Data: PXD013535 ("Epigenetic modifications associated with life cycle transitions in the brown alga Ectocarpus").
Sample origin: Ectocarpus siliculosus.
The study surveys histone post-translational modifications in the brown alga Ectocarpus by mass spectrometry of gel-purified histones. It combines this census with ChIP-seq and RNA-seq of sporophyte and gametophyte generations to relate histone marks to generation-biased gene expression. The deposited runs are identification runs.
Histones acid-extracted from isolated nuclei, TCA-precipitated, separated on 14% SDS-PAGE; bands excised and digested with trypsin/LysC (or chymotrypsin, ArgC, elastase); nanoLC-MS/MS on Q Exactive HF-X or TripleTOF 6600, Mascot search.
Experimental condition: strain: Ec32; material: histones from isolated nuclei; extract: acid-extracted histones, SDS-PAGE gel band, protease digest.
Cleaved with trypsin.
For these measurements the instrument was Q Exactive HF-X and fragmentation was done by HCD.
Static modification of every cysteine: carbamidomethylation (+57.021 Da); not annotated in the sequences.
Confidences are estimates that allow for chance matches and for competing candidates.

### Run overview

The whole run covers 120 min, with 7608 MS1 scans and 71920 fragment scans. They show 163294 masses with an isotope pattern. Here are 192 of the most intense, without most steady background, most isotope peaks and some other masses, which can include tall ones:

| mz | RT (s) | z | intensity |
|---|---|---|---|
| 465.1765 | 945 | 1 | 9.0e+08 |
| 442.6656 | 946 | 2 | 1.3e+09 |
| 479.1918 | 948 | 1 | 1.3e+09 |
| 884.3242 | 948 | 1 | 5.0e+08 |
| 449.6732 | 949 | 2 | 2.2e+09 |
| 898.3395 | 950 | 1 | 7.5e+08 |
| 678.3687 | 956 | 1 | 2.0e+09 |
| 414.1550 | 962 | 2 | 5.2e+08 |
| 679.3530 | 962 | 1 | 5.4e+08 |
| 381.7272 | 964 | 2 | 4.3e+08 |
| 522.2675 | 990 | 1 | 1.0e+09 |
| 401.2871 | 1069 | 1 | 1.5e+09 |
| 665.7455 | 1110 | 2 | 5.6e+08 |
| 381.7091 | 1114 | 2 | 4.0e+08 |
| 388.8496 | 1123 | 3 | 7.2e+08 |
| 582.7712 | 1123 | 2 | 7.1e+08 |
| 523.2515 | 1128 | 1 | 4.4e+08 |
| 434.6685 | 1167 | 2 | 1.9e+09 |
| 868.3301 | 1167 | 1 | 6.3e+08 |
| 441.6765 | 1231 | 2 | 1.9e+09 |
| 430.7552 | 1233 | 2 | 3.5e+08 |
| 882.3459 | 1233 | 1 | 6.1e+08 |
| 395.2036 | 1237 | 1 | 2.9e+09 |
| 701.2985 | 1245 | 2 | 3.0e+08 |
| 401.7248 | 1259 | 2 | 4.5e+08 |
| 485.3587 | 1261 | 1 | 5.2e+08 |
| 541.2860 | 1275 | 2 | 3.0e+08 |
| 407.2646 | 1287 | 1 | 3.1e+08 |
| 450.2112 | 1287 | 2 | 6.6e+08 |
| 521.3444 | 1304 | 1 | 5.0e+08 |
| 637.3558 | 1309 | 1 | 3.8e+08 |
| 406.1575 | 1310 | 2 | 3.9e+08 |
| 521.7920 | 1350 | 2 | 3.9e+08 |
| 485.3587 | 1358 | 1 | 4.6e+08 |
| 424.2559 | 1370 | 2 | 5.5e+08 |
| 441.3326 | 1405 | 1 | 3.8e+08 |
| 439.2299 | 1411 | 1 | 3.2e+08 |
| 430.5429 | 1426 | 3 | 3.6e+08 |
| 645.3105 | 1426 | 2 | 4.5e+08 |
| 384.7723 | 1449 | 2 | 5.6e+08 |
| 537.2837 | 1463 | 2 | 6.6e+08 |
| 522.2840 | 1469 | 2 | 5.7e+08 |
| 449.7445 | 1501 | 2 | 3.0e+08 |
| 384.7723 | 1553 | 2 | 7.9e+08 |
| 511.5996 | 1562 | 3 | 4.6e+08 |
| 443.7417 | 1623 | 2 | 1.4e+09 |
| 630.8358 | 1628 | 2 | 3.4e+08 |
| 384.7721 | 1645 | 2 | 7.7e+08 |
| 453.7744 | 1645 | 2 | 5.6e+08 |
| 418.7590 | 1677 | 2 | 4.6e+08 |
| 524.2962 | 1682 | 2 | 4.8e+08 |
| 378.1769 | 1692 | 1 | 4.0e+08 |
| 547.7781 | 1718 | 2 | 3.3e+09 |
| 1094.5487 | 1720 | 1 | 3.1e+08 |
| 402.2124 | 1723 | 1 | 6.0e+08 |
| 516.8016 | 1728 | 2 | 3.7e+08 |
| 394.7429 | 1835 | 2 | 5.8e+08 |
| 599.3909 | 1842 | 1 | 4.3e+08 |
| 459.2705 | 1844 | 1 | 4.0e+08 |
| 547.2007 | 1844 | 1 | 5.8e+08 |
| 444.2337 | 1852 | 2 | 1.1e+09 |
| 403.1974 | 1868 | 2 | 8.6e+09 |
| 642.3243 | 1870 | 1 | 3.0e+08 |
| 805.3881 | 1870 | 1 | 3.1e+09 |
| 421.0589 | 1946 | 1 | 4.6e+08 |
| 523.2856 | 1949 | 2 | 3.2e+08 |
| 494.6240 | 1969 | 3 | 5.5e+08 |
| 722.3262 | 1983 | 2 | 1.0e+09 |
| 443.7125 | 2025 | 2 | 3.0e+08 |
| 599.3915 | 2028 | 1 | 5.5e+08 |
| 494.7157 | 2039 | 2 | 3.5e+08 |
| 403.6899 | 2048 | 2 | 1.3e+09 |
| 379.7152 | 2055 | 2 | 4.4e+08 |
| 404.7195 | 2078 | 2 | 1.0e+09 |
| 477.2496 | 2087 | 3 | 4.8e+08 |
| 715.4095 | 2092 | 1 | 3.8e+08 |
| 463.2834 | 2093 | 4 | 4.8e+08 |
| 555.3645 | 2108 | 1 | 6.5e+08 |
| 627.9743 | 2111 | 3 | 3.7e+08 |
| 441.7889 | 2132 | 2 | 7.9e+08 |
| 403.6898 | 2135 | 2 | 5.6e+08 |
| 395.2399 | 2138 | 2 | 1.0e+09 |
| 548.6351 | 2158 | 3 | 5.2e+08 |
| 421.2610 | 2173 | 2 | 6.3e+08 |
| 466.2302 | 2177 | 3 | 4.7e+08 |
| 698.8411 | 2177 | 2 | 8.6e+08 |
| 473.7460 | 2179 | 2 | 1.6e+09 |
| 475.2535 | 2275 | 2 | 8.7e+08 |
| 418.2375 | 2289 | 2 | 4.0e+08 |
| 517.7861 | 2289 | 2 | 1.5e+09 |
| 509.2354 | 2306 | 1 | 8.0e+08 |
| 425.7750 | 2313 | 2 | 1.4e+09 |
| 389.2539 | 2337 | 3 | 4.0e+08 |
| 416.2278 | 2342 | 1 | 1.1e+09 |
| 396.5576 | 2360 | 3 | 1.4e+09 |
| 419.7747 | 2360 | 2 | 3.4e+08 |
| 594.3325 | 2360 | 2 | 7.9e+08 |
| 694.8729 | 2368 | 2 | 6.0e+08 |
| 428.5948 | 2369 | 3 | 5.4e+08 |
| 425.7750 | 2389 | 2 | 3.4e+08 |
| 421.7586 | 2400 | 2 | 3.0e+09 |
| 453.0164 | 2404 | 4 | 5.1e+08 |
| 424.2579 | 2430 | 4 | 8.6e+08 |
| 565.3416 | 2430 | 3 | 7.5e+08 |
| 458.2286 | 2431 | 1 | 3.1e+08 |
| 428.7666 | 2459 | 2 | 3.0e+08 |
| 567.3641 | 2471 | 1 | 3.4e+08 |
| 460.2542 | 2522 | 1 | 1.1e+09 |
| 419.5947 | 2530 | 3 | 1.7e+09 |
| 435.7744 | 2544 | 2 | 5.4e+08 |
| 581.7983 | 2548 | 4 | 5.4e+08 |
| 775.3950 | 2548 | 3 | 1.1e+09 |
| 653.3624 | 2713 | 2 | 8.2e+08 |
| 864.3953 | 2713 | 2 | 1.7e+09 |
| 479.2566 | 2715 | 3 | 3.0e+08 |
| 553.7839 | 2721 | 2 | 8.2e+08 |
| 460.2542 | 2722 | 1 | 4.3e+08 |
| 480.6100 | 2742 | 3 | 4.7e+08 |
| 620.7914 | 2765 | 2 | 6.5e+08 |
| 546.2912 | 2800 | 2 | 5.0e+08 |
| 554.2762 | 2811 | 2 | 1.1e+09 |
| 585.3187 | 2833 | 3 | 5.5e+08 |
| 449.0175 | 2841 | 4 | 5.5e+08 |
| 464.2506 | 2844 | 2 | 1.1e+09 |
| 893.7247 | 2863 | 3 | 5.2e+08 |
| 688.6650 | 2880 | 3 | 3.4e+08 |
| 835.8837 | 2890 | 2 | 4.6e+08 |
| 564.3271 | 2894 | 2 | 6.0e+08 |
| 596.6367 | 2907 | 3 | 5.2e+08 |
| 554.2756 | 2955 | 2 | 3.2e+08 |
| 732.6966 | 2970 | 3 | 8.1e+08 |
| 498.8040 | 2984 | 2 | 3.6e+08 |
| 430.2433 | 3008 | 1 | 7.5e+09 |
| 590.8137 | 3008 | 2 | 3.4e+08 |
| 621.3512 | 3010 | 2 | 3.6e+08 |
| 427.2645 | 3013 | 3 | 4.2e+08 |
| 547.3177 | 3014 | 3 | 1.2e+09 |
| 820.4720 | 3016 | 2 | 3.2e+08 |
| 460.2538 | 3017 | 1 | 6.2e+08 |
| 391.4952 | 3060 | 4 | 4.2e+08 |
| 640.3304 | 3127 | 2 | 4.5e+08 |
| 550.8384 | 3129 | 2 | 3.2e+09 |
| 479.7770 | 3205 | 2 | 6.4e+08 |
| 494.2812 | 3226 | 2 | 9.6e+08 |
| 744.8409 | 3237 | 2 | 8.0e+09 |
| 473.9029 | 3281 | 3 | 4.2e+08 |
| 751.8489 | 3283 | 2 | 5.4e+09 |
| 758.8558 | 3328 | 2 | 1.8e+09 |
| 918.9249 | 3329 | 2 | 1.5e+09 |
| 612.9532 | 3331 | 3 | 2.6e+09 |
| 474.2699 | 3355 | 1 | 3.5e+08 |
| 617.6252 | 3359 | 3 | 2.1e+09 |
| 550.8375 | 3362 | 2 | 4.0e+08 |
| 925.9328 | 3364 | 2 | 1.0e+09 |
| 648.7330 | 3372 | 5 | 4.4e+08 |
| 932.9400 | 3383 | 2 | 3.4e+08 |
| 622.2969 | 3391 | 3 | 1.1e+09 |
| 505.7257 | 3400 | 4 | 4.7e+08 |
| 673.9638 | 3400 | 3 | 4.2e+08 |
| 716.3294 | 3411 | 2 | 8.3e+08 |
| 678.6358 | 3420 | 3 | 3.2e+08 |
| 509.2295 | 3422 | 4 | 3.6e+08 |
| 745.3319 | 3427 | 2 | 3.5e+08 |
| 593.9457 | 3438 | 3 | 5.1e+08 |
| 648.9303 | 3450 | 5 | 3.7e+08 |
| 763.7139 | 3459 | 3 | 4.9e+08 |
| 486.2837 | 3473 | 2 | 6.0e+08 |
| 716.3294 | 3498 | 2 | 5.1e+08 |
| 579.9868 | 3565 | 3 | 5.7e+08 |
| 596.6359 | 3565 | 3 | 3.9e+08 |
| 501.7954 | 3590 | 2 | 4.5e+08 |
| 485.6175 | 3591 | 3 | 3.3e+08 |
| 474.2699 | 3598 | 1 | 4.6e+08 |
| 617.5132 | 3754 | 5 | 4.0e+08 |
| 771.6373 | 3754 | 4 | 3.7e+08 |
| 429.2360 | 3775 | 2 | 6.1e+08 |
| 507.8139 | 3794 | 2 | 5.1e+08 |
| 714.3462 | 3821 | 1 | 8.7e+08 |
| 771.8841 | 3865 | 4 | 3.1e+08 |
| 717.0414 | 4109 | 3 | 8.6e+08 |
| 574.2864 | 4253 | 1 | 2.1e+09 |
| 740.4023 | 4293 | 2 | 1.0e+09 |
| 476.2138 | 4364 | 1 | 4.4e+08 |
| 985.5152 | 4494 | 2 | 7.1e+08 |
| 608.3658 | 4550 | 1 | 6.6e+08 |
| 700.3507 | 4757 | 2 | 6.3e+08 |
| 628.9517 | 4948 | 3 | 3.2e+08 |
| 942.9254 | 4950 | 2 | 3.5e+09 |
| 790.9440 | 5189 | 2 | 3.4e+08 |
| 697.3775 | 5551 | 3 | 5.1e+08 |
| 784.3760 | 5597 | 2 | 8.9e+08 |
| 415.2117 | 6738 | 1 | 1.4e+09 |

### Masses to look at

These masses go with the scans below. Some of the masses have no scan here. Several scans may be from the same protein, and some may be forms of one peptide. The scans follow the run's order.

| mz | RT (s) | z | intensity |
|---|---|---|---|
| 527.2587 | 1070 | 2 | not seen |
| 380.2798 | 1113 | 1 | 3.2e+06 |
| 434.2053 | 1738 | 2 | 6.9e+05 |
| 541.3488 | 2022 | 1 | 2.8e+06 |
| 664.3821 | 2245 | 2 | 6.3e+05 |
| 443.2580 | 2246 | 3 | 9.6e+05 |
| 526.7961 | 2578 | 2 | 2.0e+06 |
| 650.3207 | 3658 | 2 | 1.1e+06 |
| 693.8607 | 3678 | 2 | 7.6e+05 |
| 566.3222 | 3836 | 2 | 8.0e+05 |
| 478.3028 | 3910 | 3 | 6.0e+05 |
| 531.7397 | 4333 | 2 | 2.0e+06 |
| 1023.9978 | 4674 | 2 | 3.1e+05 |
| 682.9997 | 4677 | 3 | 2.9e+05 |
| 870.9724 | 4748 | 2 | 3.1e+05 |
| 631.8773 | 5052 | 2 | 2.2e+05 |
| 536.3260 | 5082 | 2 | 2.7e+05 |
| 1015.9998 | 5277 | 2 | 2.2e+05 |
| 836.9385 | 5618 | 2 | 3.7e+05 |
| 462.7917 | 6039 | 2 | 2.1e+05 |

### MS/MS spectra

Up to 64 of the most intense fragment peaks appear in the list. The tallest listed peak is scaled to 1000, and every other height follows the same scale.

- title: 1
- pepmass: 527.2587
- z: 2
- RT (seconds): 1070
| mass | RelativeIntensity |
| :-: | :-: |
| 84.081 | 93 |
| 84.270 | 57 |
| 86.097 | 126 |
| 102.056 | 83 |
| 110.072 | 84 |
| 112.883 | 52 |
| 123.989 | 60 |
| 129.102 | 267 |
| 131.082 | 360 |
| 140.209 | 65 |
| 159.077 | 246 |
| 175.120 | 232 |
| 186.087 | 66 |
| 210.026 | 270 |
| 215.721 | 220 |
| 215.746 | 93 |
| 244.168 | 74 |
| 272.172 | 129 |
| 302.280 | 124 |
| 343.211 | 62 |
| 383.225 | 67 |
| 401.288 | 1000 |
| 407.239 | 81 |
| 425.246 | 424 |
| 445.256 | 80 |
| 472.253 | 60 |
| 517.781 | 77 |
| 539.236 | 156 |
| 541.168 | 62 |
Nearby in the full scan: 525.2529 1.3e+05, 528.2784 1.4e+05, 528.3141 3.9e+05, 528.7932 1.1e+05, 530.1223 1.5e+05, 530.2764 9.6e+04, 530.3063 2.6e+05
Fragment matches: nothing assigned
Candidate sequences: no peptide assigned

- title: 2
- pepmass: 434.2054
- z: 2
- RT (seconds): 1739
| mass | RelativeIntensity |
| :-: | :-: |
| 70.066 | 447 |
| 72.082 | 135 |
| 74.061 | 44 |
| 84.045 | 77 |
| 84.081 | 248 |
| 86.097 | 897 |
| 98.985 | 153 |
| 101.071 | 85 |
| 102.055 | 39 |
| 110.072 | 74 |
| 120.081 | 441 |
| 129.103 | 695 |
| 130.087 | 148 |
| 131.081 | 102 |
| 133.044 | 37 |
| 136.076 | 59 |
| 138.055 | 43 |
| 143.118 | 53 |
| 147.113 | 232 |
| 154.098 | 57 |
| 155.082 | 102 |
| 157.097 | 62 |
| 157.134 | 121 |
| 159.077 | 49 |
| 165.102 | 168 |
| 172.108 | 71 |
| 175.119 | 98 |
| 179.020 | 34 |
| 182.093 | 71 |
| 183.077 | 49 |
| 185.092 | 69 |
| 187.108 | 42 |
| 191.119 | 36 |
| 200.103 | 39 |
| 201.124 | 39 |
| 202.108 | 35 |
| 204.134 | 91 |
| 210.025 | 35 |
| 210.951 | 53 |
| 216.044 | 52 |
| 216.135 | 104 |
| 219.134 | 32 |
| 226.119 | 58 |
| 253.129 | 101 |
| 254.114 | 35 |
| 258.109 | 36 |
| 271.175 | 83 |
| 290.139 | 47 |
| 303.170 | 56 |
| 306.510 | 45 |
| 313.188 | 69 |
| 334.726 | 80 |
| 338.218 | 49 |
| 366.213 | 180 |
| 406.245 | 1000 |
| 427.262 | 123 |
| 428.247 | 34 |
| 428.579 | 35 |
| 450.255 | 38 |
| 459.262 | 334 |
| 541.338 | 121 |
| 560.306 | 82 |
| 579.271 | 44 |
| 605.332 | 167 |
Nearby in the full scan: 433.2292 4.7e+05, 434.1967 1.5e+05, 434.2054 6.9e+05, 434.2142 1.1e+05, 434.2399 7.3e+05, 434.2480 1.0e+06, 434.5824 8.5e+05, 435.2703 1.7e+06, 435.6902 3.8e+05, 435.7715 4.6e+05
Fragment matches:
  147.113 y1
  204.134 y2
  560.306 y6
  129.103 y1-H2O
  130.087 y1-NH3
  187.108 y2-NH3
  72.082 immonium V
  84.081 immonium K-NH3
  120.081 immonium F
  133.044 immonium C(cam)
Candidate sequences:
1. FCADAVGK, probability 90%

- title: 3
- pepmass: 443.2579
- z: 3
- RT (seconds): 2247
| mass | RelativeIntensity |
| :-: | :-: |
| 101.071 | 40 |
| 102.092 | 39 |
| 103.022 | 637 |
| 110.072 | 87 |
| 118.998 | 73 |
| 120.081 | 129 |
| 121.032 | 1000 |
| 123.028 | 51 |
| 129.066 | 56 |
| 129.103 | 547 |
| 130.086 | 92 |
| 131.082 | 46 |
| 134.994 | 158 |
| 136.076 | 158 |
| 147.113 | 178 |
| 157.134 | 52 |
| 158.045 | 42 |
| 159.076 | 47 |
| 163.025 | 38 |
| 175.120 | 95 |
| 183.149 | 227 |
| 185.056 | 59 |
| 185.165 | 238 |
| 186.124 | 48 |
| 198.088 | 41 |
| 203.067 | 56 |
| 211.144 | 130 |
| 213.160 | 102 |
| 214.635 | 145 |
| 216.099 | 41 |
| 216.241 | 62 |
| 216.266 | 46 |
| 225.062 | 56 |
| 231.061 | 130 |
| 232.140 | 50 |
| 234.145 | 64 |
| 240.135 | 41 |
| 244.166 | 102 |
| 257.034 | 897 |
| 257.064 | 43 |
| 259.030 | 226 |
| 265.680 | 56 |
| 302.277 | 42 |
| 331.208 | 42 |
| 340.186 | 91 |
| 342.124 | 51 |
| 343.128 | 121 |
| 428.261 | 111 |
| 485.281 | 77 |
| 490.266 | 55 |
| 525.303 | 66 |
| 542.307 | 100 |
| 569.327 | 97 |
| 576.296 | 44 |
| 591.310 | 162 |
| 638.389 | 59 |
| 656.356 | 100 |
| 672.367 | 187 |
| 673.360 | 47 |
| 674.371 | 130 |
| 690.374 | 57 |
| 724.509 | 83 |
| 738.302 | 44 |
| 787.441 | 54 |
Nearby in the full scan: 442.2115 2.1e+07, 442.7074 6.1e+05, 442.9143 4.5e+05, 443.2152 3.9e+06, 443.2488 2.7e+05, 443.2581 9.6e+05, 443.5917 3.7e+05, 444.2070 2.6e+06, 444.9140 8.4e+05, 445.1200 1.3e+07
Fragment matches:
  147.113 y1
  234.145 y2
  490.266 y5
  591.310 y6
  690.374 y7
  186.124 b2
  525.303 b5
  638.389 b6
  129.103 y1-H2O
  130.086 y1-NH3
  672.367 y7-H2O
  673.360 y7-NH3
Candidate sequences:
1. GKPLEIVTNAASK, probability 90%

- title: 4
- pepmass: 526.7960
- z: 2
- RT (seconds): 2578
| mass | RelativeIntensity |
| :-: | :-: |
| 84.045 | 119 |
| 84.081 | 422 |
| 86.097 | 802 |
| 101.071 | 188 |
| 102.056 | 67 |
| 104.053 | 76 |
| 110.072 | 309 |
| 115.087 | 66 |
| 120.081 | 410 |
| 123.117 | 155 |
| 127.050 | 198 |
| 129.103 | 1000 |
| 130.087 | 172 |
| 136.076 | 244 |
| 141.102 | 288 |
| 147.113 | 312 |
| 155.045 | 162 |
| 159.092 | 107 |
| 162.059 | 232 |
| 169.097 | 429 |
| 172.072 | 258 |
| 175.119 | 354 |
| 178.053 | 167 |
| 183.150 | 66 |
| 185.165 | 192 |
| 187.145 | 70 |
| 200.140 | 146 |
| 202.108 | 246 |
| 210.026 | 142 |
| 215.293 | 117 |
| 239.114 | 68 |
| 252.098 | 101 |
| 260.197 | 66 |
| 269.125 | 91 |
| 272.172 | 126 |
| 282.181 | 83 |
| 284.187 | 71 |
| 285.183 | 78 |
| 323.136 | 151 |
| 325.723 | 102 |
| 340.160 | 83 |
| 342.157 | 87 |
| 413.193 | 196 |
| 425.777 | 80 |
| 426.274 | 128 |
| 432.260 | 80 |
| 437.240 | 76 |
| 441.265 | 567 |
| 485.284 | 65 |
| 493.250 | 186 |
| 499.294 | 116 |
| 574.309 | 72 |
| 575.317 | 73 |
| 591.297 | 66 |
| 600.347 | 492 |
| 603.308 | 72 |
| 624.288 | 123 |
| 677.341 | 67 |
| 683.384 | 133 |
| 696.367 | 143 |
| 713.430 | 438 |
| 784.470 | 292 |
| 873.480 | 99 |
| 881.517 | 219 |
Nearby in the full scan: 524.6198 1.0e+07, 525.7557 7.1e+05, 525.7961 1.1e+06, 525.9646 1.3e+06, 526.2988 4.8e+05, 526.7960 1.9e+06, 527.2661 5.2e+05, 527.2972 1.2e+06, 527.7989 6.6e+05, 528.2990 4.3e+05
Fragment matches:
  175.119 y1
  272.172 y2
  499.294 y4
  600.347 y5
  713.430 y6
  784.470 y7
  881.517 y8
  441.265 y8++
  172.072 b2
  269.125 b3
  340.160 b4
  432.260 y8-H2O++
  155.045 b2-NH3
  252.098 b3-NH3
  323.136 b4-NH3
  282.181 PAL internal
  86.097 immonium L/I
Candidate sequences:
1. GNPALTNLPR, probability 99%

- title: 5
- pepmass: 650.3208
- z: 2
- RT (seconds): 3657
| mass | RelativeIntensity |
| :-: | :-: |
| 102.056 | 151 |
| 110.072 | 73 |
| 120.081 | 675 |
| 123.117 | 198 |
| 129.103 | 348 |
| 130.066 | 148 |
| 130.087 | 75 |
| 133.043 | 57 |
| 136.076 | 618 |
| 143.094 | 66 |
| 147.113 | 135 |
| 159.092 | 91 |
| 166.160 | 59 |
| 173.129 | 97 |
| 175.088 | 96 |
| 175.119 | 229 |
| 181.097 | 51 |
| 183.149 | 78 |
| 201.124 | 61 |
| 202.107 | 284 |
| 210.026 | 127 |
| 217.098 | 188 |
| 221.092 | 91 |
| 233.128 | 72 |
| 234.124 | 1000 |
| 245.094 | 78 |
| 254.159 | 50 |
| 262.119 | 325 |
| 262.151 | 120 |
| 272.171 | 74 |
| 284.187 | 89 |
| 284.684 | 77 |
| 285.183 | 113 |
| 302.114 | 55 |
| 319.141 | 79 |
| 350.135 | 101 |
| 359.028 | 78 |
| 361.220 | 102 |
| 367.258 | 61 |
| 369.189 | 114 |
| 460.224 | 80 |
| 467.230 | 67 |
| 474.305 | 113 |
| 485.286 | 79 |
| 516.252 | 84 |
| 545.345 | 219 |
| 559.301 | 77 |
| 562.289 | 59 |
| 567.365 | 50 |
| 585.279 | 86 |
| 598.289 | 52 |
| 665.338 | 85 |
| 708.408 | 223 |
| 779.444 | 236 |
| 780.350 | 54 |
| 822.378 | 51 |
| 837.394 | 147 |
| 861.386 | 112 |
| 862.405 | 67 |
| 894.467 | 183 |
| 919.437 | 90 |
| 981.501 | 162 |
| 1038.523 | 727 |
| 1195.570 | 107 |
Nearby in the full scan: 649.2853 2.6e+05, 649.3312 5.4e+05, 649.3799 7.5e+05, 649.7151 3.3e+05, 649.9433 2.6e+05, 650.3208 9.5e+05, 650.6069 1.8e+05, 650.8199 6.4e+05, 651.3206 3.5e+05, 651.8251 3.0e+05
Fragment matches:
  175.119 y1
  262.151 y2
  361.220 y3
  474.305 y4
  545.345 y5
  708.408 y6
  779.444 y7
  894.467 y8
  981.501 y9
  1038.523 y10
  262.119 b2
  319.141 b3
  245.094 b2-NH3
  302.114 b3-NH3
  234.124 a2
  350.135 DAY internal
  120.081 immonium F
  136.076 immonium Y
Candidate sequences:
1. NFGSDAYALVSR, probability 99%

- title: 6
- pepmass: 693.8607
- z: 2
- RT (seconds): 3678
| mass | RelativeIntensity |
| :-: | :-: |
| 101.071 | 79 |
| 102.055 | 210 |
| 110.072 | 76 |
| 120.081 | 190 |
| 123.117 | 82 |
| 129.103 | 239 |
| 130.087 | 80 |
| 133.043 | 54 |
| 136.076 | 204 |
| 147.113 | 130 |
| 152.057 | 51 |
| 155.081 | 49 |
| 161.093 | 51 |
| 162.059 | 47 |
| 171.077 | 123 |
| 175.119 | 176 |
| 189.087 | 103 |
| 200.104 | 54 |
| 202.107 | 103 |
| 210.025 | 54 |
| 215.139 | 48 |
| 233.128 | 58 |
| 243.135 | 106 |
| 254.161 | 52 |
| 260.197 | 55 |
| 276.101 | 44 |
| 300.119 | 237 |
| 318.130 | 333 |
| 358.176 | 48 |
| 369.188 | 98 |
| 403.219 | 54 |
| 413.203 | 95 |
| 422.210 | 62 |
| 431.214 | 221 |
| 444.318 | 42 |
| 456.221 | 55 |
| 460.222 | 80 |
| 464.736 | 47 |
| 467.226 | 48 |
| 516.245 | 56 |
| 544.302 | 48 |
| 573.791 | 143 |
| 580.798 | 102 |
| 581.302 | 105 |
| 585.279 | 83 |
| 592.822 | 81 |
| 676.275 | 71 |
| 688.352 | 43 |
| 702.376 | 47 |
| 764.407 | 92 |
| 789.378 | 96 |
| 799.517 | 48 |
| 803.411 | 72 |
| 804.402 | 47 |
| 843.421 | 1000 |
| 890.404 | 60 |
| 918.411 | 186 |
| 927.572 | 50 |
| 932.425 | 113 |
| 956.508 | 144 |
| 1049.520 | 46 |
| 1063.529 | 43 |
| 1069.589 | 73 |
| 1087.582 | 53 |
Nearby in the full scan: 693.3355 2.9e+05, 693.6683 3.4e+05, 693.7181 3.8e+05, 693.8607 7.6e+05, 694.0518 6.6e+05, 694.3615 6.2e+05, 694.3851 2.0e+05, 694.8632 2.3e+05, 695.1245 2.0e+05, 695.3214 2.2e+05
Fragment matches:
  175.119 y1
  843.421 y7
  422.210 y7++
  956.508 y8
  1069.589 y9
  189.087 b2
  318.130 b3
  431.214 b4
  544.302 b5
  171.077 b2-H2O
  300.119 b3-H2O
  413.203 b4-H2O
  161.093 a2
  403.219 a4
  102.055 immonium E
Candidate sequences:
1. STELLPEEALER, probability 85%
2. another sequence or form, probability 15%

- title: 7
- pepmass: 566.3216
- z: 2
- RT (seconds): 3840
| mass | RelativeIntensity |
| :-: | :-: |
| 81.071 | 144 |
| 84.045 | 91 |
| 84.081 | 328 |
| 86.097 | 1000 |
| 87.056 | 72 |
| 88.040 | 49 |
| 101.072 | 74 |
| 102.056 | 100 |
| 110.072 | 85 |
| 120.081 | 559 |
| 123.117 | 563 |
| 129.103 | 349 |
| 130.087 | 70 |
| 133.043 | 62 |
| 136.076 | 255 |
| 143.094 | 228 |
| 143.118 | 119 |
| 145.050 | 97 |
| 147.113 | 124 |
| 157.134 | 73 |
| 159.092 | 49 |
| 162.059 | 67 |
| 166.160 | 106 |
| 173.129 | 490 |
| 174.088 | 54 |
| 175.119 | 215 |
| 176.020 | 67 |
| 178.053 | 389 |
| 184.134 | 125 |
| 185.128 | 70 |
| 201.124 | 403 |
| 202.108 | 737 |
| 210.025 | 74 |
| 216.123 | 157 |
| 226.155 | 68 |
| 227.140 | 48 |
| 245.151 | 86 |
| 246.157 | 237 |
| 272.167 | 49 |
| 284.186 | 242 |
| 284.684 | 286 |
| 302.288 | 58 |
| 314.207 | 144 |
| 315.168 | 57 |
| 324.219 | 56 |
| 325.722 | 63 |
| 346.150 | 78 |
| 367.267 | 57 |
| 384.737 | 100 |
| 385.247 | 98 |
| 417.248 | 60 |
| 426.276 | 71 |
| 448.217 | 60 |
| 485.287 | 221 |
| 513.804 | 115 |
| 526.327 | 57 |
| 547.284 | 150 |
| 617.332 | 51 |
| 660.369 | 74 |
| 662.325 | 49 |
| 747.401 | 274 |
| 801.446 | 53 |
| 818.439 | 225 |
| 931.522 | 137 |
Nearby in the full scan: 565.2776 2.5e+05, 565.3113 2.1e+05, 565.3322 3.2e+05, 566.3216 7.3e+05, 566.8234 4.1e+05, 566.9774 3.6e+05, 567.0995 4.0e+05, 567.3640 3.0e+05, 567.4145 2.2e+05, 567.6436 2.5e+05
Fragment matches:
  175.119 y1
  246.157 y2
  448.217 y4
  547.284 y5
  660.369 y6
  747.401 y7
  818.439 y8
  931.522 y9
  201.124 b2
  314.207 b3
  385.247 b4
  513.804 y10-H2O++
  173.129 a2
  86.097 immonium L/I
  88.040 immonium D
Candidate sequences:
1. SIIASIVSDAR, probability 99%

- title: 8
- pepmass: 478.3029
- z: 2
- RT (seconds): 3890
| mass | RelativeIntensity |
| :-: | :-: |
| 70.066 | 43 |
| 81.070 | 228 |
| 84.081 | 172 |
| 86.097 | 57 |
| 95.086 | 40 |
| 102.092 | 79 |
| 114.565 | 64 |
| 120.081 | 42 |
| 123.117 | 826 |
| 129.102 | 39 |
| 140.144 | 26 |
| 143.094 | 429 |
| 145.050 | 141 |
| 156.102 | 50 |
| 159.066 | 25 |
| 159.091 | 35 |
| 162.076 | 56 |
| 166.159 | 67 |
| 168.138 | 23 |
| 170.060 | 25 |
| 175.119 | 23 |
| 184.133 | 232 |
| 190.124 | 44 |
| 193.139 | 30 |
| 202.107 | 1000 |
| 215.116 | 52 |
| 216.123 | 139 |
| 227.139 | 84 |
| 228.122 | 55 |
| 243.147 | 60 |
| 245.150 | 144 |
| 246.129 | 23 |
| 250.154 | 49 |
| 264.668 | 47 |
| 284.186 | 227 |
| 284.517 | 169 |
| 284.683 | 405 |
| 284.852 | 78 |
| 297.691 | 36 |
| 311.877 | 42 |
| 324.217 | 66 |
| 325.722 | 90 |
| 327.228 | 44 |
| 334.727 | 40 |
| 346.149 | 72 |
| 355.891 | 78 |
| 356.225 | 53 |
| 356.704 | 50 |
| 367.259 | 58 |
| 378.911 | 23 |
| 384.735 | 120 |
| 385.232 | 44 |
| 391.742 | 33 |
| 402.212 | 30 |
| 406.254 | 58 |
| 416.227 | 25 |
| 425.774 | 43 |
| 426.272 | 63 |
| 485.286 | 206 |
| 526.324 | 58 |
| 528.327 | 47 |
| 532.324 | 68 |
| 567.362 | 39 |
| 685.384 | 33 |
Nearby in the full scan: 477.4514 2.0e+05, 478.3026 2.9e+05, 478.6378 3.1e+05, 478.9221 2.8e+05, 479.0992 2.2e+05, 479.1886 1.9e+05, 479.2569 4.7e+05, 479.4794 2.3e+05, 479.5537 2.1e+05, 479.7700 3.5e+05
Fragment matches: nothing assigned
Candidate sequences: unidentified

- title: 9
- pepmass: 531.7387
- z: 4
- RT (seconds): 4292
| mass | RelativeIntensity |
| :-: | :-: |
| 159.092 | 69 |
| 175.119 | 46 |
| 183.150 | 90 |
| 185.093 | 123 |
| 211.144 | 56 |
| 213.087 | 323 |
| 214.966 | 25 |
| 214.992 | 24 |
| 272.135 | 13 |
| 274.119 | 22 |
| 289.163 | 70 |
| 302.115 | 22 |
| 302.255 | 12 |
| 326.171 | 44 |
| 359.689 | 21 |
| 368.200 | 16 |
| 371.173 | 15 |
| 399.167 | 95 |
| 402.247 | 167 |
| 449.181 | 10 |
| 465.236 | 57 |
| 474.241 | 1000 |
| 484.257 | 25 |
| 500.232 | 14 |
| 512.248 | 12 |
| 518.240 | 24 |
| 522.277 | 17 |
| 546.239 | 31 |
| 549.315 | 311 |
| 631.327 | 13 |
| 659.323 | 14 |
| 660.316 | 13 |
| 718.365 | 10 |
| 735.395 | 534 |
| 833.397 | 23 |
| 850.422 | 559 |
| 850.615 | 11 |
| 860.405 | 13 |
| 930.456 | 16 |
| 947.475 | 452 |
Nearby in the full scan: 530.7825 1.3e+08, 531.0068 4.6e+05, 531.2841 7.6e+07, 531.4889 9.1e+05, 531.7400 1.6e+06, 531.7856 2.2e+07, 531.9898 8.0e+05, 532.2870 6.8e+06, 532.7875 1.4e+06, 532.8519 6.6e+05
Fragment matches: nothing assigned
Candidate sequences: none found
Seems to contain ions of: IPDWFLNR, 2+, precursor 530.78. Ions: y1 175.119, b2 211.144, y2 289.163, b3 326.171, y3 402.247, b4 512.248, y4 549.315, b5 659.323, y5 735.395, y6 850.422, y7 947.475

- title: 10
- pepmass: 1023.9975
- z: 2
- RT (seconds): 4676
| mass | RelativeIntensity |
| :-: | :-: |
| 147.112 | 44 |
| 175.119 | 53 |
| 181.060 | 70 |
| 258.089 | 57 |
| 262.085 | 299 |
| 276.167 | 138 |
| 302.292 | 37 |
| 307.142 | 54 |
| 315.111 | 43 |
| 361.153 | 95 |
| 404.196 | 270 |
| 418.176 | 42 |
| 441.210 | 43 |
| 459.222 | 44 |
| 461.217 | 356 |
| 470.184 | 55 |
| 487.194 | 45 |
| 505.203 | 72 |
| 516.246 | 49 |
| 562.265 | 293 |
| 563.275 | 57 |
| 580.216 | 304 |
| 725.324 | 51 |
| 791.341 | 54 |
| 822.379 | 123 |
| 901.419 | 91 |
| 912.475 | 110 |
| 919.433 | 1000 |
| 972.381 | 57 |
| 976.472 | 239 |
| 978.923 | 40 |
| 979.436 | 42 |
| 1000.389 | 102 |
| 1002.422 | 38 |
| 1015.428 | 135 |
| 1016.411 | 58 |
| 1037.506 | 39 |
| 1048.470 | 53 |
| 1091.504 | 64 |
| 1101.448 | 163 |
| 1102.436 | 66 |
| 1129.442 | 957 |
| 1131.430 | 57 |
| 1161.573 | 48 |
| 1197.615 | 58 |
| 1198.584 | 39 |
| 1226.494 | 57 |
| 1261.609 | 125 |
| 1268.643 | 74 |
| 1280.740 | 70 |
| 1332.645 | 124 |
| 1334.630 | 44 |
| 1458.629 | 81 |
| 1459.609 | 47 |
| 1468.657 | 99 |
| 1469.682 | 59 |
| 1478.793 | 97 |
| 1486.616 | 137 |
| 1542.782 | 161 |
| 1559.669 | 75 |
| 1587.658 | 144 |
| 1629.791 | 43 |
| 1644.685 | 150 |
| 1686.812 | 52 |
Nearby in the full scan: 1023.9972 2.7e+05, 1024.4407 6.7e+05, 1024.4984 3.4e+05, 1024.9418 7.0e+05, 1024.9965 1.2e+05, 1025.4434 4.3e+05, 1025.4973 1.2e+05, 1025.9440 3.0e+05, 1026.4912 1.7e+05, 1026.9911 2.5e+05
Fragment matches:
  175.119 y1
  276.167 y2
  976.472 y8
  1091.504 y9
  1261.609 y11
  1332.645 y12
  1542.782 y14
  262.085 b2
  361.153 b3
  418.176 b4
  505.203 b5
  912.475 y8-CH4SO
  1197.615 y11-CH4SO
  1268.643 y12-CH4SO
  441.210 b5-CH4SO
  487.194 b5-H2O
Candidate sequences:
1. NM(ox)VGSPIAGLDPLEM(ox)VDTR, probability 99%

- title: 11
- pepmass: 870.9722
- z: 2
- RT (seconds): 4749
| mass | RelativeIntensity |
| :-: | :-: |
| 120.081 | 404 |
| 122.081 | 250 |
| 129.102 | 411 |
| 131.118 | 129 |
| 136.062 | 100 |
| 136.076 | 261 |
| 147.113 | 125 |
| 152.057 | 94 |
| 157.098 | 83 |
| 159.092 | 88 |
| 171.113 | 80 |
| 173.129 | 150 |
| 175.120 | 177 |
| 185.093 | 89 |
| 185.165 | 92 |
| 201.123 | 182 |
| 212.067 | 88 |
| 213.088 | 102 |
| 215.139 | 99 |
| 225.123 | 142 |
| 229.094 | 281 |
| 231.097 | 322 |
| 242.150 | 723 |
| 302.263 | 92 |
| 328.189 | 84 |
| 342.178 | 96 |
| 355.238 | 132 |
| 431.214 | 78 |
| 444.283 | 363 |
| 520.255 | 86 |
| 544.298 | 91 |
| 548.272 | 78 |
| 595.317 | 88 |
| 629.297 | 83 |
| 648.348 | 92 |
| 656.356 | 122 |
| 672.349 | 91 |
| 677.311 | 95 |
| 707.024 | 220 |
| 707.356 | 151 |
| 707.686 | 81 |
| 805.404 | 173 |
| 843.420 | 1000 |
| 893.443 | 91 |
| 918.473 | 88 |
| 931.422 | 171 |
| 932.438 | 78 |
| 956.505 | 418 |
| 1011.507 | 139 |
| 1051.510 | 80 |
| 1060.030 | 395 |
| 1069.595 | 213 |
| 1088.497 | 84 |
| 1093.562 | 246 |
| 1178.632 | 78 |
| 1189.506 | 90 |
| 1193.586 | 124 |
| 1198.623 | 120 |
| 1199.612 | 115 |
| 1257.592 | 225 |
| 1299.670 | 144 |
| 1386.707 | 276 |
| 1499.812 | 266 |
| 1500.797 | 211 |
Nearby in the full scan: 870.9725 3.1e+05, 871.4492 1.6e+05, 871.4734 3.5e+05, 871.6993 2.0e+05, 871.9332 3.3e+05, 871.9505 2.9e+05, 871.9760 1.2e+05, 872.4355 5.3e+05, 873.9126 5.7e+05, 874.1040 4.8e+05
Against scan 6, the neutral mass is about 354.22 Da heavier. Recurring here: that scan's y1, y7, y8 and y9. Shifted by that mass: that scan's b3 to 672.349 (b6 here).
Fragment matches:
  175.120 y1
  843.420 y7
  956.505 y8
  1069.595 y9
  1198.623 y10
  1299.670 y11
  1386.707 y12
  1499.812 y13
  242.150 b2
  355.238 b3
  672.349 b6
  225.123 b2-NH3
  431.214 LSTE internal
Candidate sequences:
1. LQLSTELLPEEALER, probability 99%

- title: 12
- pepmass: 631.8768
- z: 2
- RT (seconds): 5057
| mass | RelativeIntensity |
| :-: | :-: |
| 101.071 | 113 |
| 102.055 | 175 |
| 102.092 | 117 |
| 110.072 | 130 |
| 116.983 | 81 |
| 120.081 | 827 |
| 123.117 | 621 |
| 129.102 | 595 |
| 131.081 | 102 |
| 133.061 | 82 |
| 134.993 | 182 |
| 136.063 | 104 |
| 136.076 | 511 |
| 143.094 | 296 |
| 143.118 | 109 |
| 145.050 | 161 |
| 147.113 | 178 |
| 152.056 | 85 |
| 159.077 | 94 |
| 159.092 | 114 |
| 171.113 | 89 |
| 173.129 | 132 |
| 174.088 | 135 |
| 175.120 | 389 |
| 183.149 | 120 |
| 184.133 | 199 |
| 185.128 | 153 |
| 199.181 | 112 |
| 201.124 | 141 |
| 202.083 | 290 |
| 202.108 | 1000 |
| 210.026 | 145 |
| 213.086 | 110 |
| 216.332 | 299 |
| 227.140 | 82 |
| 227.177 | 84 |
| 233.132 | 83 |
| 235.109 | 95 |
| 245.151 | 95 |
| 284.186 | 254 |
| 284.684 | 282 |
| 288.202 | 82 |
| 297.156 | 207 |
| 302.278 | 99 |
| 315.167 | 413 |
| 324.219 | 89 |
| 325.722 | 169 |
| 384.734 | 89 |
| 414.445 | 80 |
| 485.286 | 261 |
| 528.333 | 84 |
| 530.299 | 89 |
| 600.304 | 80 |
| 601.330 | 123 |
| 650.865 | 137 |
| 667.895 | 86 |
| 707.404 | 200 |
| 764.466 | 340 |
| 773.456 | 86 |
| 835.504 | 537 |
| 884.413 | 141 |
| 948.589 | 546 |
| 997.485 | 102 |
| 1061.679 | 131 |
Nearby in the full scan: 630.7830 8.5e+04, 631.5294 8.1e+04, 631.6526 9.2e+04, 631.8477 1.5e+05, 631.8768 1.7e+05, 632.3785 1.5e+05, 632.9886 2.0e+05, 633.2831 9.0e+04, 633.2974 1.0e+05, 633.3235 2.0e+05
Fragment matches:
  175.120 y1
  288.202 y2
  764.466 y6
  835.504 y7
  948.589 y8
  1061.679 y9
  202.083 b2
  315.167 b3
  297.156 b3-H2O
  174.088 a2
  136.076 immonium Y
Candidate sequences:
1. NSILASLYLIR, probability 99%

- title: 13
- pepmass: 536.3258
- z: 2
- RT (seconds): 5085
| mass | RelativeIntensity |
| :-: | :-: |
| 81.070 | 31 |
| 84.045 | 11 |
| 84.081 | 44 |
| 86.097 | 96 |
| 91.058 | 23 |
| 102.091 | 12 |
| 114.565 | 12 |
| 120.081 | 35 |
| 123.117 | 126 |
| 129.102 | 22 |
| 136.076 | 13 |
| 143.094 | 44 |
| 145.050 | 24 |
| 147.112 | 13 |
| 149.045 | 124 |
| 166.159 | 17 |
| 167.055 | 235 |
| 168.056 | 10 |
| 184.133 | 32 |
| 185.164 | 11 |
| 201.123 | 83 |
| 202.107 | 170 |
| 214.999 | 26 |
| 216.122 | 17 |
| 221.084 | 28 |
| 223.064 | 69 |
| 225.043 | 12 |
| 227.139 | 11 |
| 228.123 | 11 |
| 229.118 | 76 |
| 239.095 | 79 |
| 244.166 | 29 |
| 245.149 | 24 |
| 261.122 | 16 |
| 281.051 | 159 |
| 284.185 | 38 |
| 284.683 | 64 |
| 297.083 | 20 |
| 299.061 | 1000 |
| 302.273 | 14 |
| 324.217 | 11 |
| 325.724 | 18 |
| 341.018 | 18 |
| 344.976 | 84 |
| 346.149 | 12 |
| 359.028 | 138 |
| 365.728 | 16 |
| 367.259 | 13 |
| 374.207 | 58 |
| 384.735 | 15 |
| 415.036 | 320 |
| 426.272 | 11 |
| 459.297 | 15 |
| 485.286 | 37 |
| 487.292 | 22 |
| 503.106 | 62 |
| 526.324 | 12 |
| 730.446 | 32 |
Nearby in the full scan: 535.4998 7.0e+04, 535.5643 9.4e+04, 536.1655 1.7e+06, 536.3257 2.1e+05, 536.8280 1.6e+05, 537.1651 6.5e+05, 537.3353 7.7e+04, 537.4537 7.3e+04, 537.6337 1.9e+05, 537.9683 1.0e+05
Fragment matches:
  147.112 y1
  244.166 y2
  730.446 y6
  365.728 y6++
  229.118 b2
  129.102 y1-H2O
  227.139 y2-NH3
  201.123 a2
  84.081 immonium K-NH3
  86.097 immonium L/I
  136.076 immonium Y
Candidate sequences:
1. DLLPYLIPK, probability 45%
2. another sequence or form, probability 55%

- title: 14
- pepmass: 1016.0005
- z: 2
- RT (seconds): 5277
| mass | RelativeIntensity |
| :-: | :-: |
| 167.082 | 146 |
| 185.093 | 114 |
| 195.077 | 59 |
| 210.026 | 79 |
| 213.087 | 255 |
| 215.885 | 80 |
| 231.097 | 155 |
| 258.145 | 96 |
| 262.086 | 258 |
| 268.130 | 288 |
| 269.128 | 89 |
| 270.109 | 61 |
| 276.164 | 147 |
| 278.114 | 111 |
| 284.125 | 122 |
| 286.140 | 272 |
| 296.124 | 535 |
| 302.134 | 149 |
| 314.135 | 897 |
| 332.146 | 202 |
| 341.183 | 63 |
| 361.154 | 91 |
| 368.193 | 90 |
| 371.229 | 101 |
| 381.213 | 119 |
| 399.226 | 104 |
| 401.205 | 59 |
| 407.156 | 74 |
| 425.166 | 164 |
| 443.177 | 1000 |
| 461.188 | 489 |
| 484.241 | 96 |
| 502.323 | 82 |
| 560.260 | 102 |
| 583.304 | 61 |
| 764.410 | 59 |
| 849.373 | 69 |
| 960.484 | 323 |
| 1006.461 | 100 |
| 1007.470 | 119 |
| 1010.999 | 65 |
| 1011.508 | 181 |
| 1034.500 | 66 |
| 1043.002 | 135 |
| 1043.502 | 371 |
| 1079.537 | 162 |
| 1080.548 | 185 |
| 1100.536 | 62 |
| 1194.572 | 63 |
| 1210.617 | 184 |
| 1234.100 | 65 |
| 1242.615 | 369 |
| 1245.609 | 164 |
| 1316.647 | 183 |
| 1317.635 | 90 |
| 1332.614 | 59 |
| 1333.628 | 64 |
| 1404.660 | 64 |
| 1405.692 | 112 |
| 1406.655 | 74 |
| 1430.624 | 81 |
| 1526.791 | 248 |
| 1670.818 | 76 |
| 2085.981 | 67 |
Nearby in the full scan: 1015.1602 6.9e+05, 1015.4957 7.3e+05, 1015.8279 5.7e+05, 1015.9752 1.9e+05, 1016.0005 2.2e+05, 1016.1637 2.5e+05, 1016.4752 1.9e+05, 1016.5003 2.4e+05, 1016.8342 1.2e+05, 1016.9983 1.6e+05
Compared with scan 10, this peptide measures about 15.99 Da lighter. Recurring here: that scan's b2, b3 and y2. Shifted by that mass: that scan's y8 to 960.484, y11 to 1245.609, y12 to 1316.647, y14 to 1526.791.
Fragment matches:
  276.164 y2
  960.484 y8
  1245.609 y11
  1316.647 y12
  1526.791 y14
  1670.818 y16
  262.086 b2
  361.154 b3
  1007.470 parent-NH3++
Candidate sequences:
1. NM(ox)VGSPIAGLDPLEMVDTR, probability 90%

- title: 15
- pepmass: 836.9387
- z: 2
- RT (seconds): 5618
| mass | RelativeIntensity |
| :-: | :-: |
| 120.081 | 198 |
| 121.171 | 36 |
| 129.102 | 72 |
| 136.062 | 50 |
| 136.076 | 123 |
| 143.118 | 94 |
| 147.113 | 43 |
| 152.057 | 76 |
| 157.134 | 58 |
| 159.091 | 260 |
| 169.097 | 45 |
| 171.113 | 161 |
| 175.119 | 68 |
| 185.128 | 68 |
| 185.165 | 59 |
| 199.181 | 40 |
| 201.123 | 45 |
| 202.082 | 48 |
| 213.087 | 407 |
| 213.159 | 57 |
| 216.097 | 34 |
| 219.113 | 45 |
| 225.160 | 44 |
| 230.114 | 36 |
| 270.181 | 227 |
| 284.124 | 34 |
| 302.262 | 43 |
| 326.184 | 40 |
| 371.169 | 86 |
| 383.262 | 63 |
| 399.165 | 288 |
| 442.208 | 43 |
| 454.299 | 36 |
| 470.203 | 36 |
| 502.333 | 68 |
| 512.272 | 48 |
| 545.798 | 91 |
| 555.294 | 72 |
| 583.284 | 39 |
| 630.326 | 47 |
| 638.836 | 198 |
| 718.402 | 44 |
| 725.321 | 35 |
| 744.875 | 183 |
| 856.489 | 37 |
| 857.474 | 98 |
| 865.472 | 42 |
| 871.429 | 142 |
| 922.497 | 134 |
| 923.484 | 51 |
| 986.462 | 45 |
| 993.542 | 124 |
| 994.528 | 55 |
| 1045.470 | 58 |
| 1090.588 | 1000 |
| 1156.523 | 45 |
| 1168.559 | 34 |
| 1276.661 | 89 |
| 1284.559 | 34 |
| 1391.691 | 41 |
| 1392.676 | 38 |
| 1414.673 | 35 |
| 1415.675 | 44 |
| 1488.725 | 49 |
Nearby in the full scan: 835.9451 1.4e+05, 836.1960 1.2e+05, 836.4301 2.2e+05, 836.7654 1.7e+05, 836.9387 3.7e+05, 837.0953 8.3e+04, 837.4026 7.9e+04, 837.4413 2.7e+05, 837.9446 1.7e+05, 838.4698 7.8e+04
Fragment matches:
  175.119 y1
  502.333 y4
  718.402 y6
  865.472 y7
  922.497 y8
  993.542 y9
  1090.588 y10
  545.798 y10++
  1276.661 y11
  638.836 y11++
  1391.691 y12
  1488.725 y13
  744.875 y13++
  185.128 b2
  583.284 b5
  630.326 y11-NH3++
  157.134 a2
  555.294 a5
  169.097 AP internal
  213.087 PD internal
  284.124 APD internal
  399.165 PDW internal
  470.203 APDW internal
  120.081 immonium F
  159.091 immonium W
Candidate sequences:
1. LAPDWPAGFTDLLTR, probability 99%

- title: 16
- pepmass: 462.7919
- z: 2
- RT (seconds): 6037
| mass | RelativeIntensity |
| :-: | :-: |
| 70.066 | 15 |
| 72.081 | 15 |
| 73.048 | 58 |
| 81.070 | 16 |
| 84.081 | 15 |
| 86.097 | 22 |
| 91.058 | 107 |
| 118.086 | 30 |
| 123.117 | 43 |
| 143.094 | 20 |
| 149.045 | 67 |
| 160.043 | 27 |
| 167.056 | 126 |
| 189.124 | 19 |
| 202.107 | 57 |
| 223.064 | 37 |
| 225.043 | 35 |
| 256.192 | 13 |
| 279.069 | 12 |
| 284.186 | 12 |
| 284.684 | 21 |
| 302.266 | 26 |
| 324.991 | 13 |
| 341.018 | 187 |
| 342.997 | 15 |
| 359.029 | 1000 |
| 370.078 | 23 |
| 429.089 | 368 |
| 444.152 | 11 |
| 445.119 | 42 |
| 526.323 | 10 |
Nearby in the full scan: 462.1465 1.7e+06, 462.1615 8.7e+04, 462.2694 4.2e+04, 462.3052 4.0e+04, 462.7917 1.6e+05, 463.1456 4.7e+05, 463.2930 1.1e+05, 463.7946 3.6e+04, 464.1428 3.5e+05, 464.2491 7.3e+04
Fragment matches:
  118.086 y1
  189.124 y2
  526.323 b5
  70.066 immonium P
  72.081 immonium V
  86.097 immonium L/I
Candidate sequences:
1. ELLLGPLAV, probability 60%
2. another sequence or form, probability 40%

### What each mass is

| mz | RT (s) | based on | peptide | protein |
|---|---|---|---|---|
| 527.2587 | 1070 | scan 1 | no label | - |
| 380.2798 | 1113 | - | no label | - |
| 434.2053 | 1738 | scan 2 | FCADAVGK | Ferredoxin--nitrite reductase, chloroplastic (D7FVZ4) |
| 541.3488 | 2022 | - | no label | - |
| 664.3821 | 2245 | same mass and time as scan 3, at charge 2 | GKPLEIVTNAASK | Hsp |
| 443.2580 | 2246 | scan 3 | GKPLEIVTNAASK | Hsp |
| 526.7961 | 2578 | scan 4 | GNPALTNLPR | Ferredoxin--nitrite reductase, chloroplastic (D7FVZ4) |
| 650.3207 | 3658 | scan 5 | NFGSDAYALVSR | Hsp |
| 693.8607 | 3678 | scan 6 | STELLPEEALER | Ferredoxin--nitrite reductase, chloroplastic (D7FVZ4) |
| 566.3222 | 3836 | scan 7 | SIIASIVSDAR | TOG domain-containing protein (D7FVD2) |
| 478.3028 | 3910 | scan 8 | no label | - |
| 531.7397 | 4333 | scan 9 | no label | - |
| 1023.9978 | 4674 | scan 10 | NM(ox)VGSPIAGLDPLEM(ox)VDTR | Ferredoxin--nitrite reductase, chloroplastic (D7FVZ4) |
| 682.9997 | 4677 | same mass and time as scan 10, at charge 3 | NM(ox)VGSPIAGLDPLEM(ox)VDTR | Ferredoxin--nitrite reductase, chloroplastic (D7FVZ4) |
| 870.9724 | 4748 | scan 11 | LQLSTELLPEEALER | Ferredoxin--nitrite reductase, chloroplastic (D7FVZ4) |
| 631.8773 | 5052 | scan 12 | NSILASLYLIR | TOG domain-containing protein (D7FVD2) |
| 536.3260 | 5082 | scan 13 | DLLPYLIPK (only a guess) | TOG domain-containing protein (D7FVD2), if the peptide is right |
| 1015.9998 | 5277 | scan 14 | NM(ox)VGSPIAGLDPLEMVDTR | Ferredoxin--nitrite reductase, chloroplastic (D7FVZ4) |
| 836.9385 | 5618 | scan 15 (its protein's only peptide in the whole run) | LAPDWPAGFTDLLTR | Serine/threonine-protein kinase CTR1 (D8LR23) (rests on one peptide) |
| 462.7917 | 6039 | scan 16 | ELLLGPLAV (uncertain) | Periplasmic protease (D7G353), if the peptide is right |

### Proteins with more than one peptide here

- Scans 2, 4, 6, 10, 11 and 14: 5 peptides of Ferredoxin--nitrite reductase, chloroplastic (Esi_0003_0129, D7FVZ4). These scans cover residues 104-118, 201-208, 258-276 and 292-301 of its 645 residues.
- Scans 3 and 5: 2 peptides of Heat shock protein 70 (Hsp, D7FLE9). These scans cover residues 50-62 and 77-88 of its 984 residues.
- Scans 7 and 12: 2 peptides of TOG domain-containing protein (Esi_0029_0108, D7FVD2). These scans cover residues 1724-1734 and 2097-2107 of its 2328 residues. Scan 13 may belong here too.